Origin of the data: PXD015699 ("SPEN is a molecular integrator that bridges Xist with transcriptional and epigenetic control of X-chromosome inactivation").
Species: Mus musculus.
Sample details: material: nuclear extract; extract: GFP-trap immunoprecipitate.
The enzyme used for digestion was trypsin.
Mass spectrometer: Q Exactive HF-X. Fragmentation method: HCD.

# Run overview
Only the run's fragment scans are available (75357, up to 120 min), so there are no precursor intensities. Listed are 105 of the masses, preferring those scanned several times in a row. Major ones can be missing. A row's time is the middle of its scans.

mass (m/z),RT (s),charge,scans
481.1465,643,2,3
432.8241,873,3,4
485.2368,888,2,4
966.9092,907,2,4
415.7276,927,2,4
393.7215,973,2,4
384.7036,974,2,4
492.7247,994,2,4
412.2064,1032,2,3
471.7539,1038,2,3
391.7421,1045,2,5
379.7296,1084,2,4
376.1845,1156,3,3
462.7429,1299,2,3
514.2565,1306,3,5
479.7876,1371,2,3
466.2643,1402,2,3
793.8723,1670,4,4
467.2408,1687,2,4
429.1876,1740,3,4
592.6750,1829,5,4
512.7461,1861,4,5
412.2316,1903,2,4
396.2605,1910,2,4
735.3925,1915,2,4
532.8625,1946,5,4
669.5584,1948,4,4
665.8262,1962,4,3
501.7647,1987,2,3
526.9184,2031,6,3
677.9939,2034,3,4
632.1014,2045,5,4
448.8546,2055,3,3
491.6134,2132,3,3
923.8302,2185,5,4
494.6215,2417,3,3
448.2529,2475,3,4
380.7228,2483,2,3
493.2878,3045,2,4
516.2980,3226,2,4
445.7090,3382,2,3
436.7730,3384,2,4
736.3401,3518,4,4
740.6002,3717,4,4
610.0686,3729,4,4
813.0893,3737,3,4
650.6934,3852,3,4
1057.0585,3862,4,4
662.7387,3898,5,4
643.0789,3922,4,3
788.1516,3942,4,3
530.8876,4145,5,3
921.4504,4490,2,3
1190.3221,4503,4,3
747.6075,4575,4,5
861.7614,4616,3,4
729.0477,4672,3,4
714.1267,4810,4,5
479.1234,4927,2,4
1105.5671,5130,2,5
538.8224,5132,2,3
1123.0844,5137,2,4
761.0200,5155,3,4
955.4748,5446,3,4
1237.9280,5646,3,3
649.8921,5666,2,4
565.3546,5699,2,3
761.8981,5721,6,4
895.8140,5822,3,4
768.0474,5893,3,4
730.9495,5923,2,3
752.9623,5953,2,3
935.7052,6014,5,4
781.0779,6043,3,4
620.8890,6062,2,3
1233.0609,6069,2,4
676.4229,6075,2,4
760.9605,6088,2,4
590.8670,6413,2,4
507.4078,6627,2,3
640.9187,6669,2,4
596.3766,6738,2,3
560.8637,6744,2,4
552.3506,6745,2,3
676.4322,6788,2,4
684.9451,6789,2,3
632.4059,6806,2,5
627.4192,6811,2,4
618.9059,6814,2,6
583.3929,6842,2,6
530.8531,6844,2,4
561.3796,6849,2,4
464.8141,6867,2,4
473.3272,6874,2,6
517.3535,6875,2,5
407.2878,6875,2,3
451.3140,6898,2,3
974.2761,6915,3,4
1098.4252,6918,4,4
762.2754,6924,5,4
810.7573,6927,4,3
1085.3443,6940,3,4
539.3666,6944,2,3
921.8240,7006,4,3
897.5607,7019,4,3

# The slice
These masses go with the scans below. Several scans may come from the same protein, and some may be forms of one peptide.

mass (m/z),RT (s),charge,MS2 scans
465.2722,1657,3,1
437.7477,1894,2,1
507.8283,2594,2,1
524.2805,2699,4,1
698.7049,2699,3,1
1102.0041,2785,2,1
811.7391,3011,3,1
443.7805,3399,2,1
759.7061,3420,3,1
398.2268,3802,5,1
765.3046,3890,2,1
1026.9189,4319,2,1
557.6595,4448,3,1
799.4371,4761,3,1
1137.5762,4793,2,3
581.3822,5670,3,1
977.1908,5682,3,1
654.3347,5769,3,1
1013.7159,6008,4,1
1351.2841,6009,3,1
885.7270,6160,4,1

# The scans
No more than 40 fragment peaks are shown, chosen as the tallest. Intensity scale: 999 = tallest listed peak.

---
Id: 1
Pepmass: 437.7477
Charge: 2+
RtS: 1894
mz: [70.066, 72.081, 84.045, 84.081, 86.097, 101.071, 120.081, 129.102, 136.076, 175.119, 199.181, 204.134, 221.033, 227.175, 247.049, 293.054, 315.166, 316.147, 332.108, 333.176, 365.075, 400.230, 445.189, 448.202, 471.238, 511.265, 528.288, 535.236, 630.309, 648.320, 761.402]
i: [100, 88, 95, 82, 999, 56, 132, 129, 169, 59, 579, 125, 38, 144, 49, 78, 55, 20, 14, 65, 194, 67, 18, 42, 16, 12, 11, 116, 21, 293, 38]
Candidates, best first:
1) IILSDEGK [near certain, 99%]
Protein: Transcriptional enhancer factor TEF-1 (Tead1, P30051) (or a close relative)
Assignments: y2 204.134; y3 333.176; y4 448.202; y5 535.236; y6 648.320; y7 761.402; b2 227.175; y1-H2O 129.102; y3-H2O 315.166; y3-NH3 316.147; y6-H2O 630.309; a2 199.181; SDE internal 332.108; immonium E-H2O 84.045; immonium K-NH3 84.081; immonium L/I 86.097

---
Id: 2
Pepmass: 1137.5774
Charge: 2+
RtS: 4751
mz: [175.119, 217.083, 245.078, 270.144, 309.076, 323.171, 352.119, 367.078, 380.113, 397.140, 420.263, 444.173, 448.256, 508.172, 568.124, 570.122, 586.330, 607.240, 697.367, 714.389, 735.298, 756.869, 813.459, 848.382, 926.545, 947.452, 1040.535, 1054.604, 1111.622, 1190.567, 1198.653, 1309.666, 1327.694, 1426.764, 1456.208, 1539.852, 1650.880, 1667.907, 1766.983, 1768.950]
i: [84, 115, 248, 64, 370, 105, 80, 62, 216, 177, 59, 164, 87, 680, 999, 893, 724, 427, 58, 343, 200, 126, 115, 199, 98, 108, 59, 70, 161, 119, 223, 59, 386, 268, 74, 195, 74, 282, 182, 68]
Candidates, best first: not identified

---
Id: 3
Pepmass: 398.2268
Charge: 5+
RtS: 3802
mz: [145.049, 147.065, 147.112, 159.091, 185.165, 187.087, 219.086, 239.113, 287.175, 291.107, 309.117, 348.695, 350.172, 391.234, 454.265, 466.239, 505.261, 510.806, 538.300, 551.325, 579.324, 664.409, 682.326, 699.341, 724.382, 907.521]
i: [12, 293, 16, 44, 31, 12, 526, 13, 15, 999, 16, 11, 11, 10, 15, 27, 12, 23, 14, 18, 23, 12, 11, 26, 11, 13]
Candidates, best first: not identified

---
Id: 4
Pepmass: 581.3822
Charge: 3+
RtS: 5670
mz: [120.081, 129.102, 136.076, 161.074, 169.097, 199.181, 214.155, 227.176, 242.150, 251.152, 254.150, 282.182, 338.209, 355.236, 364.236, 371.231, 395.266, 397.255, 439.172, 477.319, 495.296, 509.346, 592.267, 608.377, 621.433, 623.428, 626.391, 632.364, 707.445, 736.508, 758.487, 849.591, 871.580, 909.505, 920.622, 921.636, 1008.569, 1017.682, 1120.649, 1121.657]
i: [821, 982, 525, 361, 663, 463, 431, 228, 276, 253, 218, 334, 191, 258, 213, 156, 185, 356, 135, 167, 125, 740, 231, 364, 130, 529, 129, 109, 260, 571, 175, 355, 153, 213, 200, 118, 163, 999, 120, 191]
Candidates, best first:
1) QLLISAVPAILILHLK [near certain, 99%]
Protein: Ubiquitin carboxyl-terminal hydrolase 45 (Usp45, Q8K387)
Assignments: y3 397.255; y5 623.428; y6 736.508; y7 849.591; y8 920.622; y9 1017.682; y9++ 509.346; b2 242.150; b3 355.236; b6 626.391; y1-H2O 129.102; b3-NH3 338.209; b6-H2O 608.377; b7-H2O 707.445; a2 214.155; PA internal 169.097; LL-CO internal 199.181; LL internal 227.176; LH internal 251.152; PAI internal 282.182; ILH internal 364.236; ISAV internal 371.231; PAIL internal 395.266; LILH internal 477.319; PAILIL internal 621.433

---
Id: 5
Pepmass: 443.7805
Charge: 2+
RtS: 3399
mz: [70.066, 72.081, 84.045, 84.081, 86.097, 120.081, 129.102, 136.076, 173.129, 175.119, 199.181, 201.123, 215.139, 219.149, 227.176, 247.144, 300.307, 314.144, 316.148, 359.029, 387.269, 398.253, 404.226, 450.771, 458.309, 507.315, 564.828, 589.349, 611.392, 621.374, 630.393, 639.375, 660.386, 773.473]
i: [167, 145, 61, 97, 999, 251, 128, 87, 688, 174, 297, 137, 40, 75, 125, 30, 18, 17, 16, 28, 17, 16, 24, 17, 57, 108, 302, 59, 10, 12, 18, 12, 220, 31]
Candidates, best first:
1) LLAMAVIR [near certain, 99%]
Protein: THAP domain-containing protein 11 (Thap11, Q9JJD0)
Assignments: y1 175.119; y3 387.269; y4 458.309; y5 589.349; y6 660.386; y7 773.473; b2 227.176; a2 199.181; immonium V 72.081; immonium L/I 86.097

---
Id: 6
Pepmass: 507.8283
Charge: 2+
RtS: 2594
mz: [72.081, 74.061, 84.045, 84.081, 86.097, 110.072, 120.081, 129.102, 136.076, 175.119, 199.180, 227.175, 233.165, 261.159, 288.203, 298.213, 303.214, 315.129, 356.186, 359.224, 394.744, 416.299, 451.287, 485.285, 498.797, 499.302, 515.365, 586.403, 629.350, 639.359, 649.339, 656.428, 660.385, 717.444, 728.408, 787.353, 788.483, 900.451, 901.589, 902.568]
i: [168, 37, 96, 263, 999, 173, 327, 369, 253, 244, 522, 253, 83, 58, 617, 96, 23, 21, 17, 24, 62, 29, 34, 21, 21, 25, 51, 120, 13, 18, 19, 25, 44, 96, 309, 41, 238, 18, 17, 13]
Relative to scan 5, the neutral mass is about 128.10 Da heavier. Shared peaks include scan 5's b2. Shifted by that mass: scan 5's y1 to 303.214 (y2 here), y3 to 515.365 (y4 here), y4 to 586.403 (y5 here), y5 to 717.444 (y6 here), y6 to 788.483 (y7 here).
Candidates, best first:
1) LLAMAVIRK [near certain, 99%]
Protein: THAP domain-containing protein 11 (Thap11, Q9JJD0)
Assignments: y2 303.214; y3 416.299; y4 515.365; y5 586.403; y6 717.444; y6++ 359.224; y7 788.483; y7++ 394.744; y8++ 451.287; b2 227.175; b3 298.213; y1-H2O 129.102; a2 199.180; immonium V 72.081; immonium K-NH3 84.081; immonium L/I 86.097

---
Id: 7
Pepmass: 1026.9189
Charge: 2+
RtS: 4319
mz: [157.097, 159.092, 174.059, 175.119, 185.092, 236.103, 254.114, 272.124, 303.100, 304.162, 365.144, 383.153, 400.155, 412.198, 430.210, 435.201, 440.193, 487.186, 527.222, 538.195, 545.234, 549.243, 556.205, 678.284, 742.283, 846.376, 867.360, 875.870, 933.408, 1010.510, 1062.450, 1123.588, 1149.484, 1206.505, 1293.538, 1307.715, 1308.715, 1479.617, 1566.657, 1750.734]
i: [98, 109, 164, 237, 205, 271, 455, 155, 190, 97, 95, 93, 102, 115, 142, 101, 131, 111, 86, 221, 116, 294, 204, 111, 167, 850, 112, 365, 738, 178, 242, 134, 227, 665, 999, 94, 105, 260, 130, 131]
Candidates, best first:
1) (+42.01)-MEPSSWSGSESPAENMER [near certain, 99%]
Protein: Transcriptional enhancer factor TEF-1 (Tead1, P30051)
Assignments: y1 175.119; y2 304.162; y3 435.201; y4 549.243; y5 678.284; y7 846.376; y8 933.408; y9 1062.450; y10 1149.484; y11 1206.505; y12 1293.538; y13 1479.617; y14 1566.657; y16 1750.734; y16++ 875.870; b1 174.059; b2 303.100; b3 400.155; b4 487.186; y16-NH3++ 867.360; b5-H2O 556.205; b6-H2O 742.283; PS-CO internal 157.097; PS internal 185.092; PSS-H2O internal 254.114; PSS internal 272.124; PSSWS internal 545.234; immonium W 159.092

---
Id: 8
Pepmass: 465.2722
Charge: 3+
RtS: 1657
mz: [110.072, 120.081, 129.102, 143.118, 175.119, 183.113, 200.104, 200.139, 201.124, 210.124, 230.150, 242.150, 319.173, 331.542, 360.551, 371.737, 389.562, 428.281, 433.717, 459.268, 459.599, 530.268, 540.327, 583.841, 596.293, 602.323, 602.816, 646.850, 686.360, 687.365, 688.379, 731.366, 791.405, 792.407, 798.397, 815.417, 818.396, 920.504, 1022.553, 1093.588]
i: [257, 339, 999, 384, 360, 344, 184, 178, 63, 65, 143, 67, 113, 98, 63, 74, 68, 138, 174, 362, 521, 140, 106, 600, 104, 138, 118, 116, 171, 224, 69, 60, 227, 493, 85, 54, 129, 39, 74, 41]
Candidates, best first:
1) QVSSHIQVLARR [very likely, 90%]
Protein: Transcriptional enhancer factor TEF-1 (Tead1, P30051) (or a close relative)
Assignments: y1 175.119; y6++ 371.737; y7++ 428.281; y9++ 540.327; y9+++ 360.551; y10++ 583.841; y10+++ 389.562; b2-H2O 210.124; a2 200.139; precursor-H2O+++ 459.268; precursor-NH3+++ 459.599; immonium H 110.072

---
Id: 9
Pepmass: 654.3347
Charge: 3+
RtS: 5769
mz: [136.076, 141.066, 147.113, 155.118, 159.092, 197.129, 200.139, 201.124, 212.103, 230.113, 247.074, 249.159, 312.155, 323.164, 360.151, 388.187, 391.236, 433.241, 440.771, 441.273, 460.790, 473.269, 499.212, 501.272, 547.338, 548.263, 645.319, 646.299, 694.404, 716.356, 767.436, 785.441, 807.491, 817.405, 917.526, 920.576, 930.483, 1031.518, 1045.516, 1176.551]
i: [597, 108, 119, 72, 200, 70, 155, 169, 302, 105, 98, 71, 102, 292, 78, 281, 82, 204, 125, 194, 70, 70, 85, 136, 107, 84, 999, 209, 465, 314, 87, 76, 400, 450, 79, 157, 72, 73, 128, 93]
Candidates, best first:
1) GTALESLIMDITAPDSQAK [near certain, 99%]
Protein: Microtubule-actin cross-linking factor 1, isoforms 1/2/3/4 (Macf1, Q9QXZ0)
Assignments: y1 147.113; y4 433.241; y5 548.263; y6 645.319; y6++ 323.164; y7 716.356; y8 817.405; y9 930.483; y10 1045.516; y11 1176.551; b3 230.113; b8 785.441; y2-H2O 200.139; y2-NH3 201.124; b2-H2O 141.066; b3-H2O 212.103; b8-H2O 767.436; MD internal 247.074; PDSQA internal 499.212

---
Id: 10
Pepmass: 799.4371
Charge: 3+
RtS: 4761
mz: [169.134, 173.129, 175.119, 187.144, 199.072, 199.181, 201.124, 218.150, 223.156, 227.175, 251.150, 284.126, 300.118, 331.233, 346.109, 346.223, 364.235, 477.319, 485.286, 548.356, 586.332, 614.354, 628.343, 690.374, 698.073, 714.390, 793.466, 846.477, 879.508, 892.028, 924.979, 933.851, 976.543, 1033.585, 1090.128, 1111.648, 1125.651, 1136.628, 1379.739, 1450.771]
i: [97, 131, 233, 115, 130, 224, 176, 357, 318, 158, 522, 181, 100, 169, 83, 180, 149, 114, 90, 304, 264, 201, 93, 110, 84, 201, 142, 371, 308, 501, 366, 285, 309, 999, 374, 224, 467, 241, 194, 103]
Candidates, best first:
1) HLLLAPSDVAGWGTFIKESVQK [very likely, 90%]
Protein: Histone-lysine N-methyltransferase EZH1 (Ezh1, P70351)
Assignments: y10 1136.628; y12 1379.739; y12++ 690.374; y13 1450.771; y17++ 924.979; b2 251.150; b3 364.235; b4 477.319; b5 548.356; b3-H2O 346.223; a2 223.156; PSD internal 300.118

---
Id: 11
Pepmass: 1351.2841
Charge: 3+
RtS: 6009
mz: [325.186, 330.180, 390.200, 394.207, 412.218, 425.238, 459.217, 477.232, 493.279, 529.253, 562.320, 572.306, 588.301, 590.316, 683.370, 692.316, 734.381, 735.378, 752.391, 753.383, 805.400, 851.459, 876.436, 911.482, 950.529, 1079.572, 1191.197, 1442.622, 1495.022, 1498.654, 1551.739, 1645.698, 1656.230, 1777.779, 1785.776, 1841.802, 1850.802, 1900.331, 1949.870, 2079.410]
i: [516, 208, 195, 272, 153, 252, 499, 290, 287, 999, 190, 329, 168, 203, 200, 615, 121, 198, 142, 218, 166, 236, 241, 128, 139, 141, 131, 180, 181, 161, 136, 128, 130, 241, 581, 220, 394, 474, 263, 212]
Candidates, best first:
1) MSDSADKPIDNDAEGVWSPDIEQSFQEALAIYPPCGR [toss-up, 60%]
Protein: Transcriptional enhancer factor TEF-1 (Tead1, P30051), if the peptide is right
Assignments: y5 529.253; y6 692.316; y7 805.400; y8 876.436; b16 1645.698; ADKP internal 412.218

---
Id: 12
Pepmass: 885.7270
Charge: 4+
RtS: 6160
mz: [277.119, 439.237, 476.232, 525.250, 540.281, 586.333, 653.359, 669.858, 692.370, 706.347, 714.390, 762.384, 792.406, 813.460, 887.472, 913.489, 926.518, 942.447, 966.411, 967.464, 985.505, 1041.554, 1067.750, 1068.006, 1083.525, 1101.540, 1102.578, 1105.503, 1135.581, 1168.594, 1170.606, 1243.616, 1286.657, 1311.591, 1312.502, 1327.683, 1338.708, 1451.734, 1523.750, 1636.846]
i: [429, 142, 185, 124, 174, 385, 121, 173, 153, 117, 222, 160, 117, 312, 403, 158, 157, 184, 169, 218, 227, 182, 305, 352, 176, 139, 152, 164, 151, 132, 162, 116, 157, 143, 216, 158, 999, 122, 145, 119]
Candidates, best first:
1) VLLDPDGREEATGGLLGGPQLLPAEGALFLTTYR [toss-up, 60%]
Protein: Myotubularin-related protein 13 (Sbf2, E9PXF8), if the peptide is right
Assignments: y3 439.237; y4 540.281; y9 1041.554; y10 1170.606; y12 1338.708; y12++ 669.858; b6 653.359; b15 1523.750; b15++ 762.384; b16 1636.846; b7-H2O 692.370

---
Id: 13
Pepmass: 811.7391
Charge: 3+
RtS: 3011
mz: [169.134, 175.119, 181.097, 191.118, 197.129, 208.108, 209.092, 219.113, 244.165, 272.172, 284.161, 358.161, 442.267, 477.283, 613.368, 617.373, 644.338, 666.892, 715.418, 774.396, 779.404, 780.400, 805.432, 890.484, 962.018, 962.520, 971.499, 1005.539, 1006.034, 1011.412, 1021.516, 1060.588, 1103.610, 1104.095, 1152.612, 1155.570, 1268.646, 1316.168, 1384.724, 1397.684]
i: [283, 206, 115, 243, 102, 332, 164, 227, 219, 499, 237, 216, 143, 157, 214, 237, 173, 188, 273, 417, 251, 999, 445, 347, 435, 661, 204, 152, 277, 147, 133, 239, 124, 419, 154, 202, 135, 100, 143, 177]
Candidates, best first:
1) AFKEEGQEPEEVGISWGAVSKR [toss-up, 60%]
Protein: Scaffold attachment factor B2 (Safb2, Q80YR5), if the peptide is right
Assignments: y1 175.119; y6 617.373; y8 890.484; y10 1060.588; b2 219.113; a2 191.118

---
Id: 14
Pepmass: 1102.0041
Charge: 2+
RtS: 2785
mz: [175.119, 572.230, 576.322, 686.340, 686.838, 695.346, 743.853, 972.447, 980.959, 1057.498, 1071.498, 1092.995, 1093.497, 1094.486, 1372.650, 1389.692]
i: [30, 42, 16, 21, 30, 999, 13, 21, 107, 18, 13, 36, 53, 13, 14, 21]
Candidates, best first:
1) (+42.01)-AEPGTGSGDPAFGPGASESGTRR [toss-up, 60%]
Protein: Scaffold attachment factor B2 (Safb2, Q80YR5), if the peptide is right
Assignments: y1 175.119; y5 576.322; y14 1389.692; y14++ 695.346; y21++ 980.959; y11-NH3 1057.498; y14-NH3 1372.650; y14-H2O++ 686.340; y14-NH3++ 686.838; y15-H2O++ 743.853; y21-NH3++ 972.447; precursor-H2O++ 1092.995; precursor-NH3++ 1093.497

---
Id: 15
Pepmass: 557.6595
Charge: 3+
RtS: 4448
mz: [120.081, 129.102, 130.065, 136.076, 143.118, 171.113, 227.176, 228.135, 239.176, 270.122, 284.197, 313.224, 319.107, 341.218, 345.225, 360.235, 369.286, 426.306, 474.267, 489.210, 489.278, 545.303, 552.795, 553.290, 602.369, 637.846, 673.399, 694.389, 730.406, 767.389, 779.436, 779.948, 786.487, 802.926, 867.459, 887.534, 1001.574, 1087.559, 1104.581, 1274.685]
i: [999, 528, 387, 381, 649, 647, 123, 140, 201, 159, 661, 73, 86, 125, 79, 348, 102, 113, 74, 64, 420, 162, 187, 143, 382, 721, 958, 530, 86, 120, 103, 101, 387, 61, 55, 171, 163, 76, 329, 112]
Candidates, best first:
1) LGILGLCNTLAIEGRK [near certain, 99%]
Protein: Peroxisomal multifunctional enzyme type 2 (Hsd17b4, P51660)
Assignments: y3 360.235; y4 489.278; y6 673.399; y7 786.487; y8 887.534; y9 1001.574; y10 1104.581; y10++ 552.795; y12 1274.685; y12++ 637.846; y13++ 694.389; y15++ 779.436; b2 171.113; b3 284.197; y1-H2O 129.102; y10-NH3 1087.559; a2 143.118; IL internal 227.176; CNT internal 319.107; GILG internal 341.218

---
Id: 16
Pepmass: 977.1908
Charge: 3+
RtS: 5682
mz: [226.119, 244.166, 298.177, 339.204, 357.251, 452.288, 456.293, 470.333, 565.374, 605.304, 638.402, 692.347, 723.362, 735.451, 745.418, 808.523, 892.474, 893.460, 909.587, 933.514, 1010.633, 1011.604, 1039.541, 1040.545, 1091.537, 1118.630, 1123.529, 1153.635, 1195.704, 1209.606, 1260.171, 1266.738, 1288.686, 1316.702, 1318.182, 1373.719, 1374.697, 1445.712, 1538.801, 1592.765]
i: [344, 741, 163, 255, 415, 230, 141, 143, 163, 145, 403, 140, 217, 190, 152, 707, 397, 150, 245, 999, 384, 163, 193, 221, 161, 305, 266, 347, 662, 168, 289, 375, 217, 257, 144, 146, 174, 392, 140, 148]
Candidates, best first:
1) FRYPQSIFSTFAFAAGQTTPQIILPK [near certain, 99%]
Protein: Myotubularin-related protein 13 (Sbf2, E9PXF8)
Assignments: y2 244.166; y3 357.251; y4 470.333; y7 808.523; y8 909.587; y9 1010.633; y11 1195.704; y12 1266.738; b5 692.347; b7 892.474; b8 1039.541; b11 1374.697; b12 1445.712; b12++ 723.362; b13 1592.765; b10-H2O 1209.606; b10-H2O++ 605.304; PQ internal 226.119; PQI internal 339.204; PQII internal 452.288; PQIIL internal 565.374; b8 13C 1040.545

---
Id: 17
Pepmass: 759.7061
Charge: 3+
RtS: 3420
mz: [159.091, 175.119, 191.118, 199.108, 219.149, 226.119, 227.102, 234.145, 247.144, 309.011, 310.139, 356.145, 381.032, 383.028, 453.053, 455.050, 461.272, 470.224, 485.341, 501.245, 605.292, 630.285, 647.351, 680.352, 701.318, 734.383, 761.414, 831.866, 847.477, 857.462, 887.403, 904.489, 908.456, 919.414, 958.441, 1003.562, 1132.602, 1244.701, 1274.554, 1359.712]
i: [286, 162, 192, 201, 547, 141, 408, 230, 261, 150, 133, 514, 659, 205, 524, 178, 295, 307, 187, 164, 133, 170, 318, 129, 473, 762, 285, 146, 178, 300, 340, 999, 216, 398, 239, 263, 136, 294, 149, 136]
Candidates, best first:
1) AFKEEGQEPEEVGISWGAVSK [near certain, 99%]
Protein: Scaffold attachment factor B2 (Safb2, Q80YR5)
Assignments: y2 234.145; y5 461.272; y6 647.351; y7 734.383; y9 904.489; y10 1003.562; y11 1132.602; b5 605.292; b8 919.414; b11 1274.554; a2 191.118; EPE internal 356.145; immonium W 159.091

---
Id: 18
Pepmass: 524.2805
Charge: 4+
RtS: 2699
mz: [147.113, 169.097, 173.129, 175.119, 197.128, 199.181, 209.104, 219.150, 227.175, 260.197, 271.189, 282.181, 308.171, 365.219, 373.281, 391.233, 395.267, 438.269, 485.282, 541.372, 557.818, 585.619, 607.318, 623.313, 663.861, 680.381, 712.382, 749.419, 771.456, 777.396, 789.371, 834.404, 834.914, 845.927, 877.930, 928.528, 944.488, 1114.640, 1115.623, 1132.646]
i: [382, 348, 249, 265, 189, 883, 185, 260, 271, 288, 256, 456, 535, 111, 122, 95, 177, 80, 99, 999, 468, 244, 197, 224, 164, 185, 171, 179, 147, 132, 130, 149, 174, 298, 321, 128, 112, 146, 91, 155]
Candidates, best first:
1) IILSDEGKM(+15.99)YGRNELIAR [very likely, 90%]
Protein: Transcriptional enhancer factor TEF-1 (Tead1, P30051) (or a close relative)
Assignments: y1 175.119; y8 928.528; y12++ 712.382; y14++ 834.404; y15++ 877.930; y15+++ 585.619; y16+++ 623.313; b2 227.175; y12-CH4SO++ 680.381; y15-CH4SO++ 845.927; a2 199.181
Likely also present: VAHPIRPKPPSATSIPAILK, 4+, precursor 524.07. Ions: y1 147.113; y2 260.197; b3 308.171; y3 373.281; y5 541.372; b7 771.456

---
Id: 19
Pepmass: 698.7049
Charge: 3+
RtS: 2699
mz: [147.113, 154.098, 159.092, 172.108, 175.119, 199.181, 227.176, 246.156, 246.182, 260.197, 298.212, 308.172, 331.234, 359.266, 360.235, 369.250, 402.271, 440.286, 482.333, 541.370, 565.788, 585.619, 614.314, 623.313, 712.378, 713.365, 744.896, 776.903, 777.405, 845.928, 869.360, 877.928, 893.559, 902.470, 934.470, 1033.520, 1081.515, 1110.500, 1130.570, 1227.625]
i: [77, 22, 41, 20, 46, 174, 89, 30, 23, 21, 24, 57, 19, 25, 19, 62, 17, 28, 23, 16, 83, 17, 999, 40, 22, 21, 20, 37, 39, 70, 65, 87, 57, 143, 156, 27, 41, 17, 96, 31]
Same neutral mass as scan 18, in a different charge state and at about the same time. The peaks in common include that scan's b2, y1, y12++, y15++, y15+++ and y16+++.
Candidates, best first:
1) IILSDEGKM(+15.99)YGRNELIAR [very likely, 90%]
Protein: Transcriptional enhancer factor TEF-1 (Tead1, P30051) (or a close relative)
Assignments: y1 175.119; y2 246.156; y12++ 712.378; y13++ 776.903; y15++ 877.928; y15+++ 585.619; y16++ 934.470; y16+++ 623.313; b2 227.176; y13-CH4SO++ 744.896; y15-CH4SO++ 845.928; y16-CH4SO++ 902.470; a2 199.181; LIA internal 298.212; y13++ 13C 777.405
Likely also present: GLPPNTTDQDLVK, 2+, precursor 699.37. Ions: y1 147.113; y2 246.182; y3 359.266; y9 1033.520; y10 1130.570; y11 1227.625

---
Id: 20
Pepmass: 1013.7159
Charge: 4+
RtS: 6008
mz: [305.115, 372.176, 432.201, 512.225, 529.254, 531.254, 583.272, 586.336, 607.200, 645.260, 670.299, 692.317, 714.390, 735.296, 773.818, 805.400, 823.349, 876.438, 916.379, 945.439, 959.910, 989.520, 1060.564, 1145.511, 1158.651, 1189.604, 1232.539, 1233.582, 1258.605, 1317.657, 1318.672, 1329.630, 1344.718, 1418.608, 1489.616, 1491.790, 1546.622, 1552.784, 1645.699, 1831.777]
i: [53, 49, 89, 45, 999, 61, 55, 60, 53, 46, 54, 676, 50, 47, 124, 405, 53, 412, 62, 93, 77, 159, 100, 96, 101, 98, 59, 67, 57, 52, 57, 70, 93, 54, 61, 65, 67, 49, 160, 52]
Candidates, best first:
1) MSDSADKPIDNDAEGVWSPDIEQSFQEALAIYPPCGR [near certain, 99%]
Protein: Transcriptional enhancer factor TEF-1 (Tead1, P30051)
Assignments: y4 432.201; y5 529.254; y6 692.317; y7 805.400; y8 876.438; y9 989.520; y10 1060.564; y11 1189.604; y12 1317.657; b6 607.200; b7 735.296; b9 945.439; b12++ 645.260; b14 1489.616; b15 1546.622; b15++ 773.818; b16 1645.699; b16++ 823.349; b17 1831.777; b18++ 959.910; y5-NH3 512.225; PDIEQ internal 583.272; PDIEQS internal 670.299

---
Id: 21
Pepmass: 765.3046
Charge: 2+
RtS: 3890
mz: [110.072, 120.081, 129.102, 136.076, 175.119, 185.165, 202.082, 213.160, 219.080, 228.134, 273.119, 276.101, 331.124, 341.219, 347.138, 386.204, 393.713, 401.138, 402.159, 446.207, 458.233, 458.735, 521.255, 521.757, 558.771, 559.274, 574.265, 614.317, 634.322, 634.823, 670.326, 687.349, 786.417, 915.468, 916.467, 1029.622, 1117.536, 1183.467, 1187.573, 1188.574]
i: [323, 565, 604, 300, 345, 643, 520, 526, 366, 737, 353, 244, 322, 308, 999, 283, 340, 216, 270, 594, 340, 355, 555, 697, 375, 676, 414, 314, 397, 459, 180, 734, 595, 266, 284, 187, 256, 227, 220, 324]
Candidates, best first: unidentified

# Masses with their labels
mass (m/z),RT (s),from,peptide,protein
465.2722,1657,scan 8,QVSSHIQVLARR,Tead1 (or a close relative)
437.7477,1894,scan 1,IILSDEGK,Tead1 (or a close relative)
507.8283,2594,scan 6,LLAMAVIRK,Thap11
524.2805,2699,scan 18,IILSDEGKM(+15.99)YGRNELIAR,Tead1 (or a close relative)
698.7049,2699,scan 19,IILSDEGKM(+15.99)YGRNELIAR,Tead1 (or a close relative)
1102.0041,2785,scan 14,(+42.01)-AEPGTGSGDPAFGPGASESGTRR (uncertain),"Safb2, if the peptide is right"
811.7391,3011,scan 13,AFKEEGQEPEEVGISWGAVSKR (uncertain),"Safb2, if the peptide is right"
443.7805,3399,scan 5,LLAMAVIR,Thap11
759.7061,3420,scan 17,AFKEEGQEPEEVGISWGAVSK,Safb2
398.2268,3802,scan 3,unassigned,-
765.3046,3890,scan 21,unassigned,-
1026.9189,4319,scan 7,(+42.01)-MEPSSWSGSESPAENMER,Tead1
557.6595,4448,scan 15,LGILGLCNTLAIEGRK,Hsd17b4
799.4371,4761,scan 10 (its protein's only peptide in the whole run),HLLLAPSDVAGWGTFIKESVQK,Ezh1 (rests on one peptide)
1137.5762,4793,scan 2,unassigned,-
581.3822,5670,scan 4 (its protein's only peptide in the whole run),QLLISAVPAILILHLK,Usp45 (rests on one peptide)
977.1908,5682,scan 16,FRYPQSIFSTFAFAAGQTTPQIILPK,Sbf2
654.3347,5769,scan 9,GTALESLIMDITAPDSQAK,Macf1
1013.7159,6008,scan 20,MSDSADKPIDNDAEGVWSPDIEQSFQEALAIYPPCGR,Tead1
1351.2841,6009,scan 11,MSDSADKPIDNDAEGVWSPDIEQSFQEALAIYPPCGR (uncertain),"Tead1, if the peptide is right"
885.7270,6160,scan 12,VLLDPDGREEATGGLLGGPQLLPAEGALFLTTYR (uncertain),"Sbf2, if the peptide is right"

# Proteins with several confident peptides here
- Scans 1, 7, 8, 18, 19 and 20: 5 peptides of Transcriptional enhancer factor TEF-1 (Tead1, P30051). These scans cover residues 1-55, 58-75 and 89-100 of its 426 residues. 3 of the peptides could also come from a close relative. Scan 11 may belong here too.
- Scans 5 and 6: 2 peptides of THAP domain-containing protein 11 (Thap11, Q9JJD0). These scans cover residues 293-301 of its 305 residues.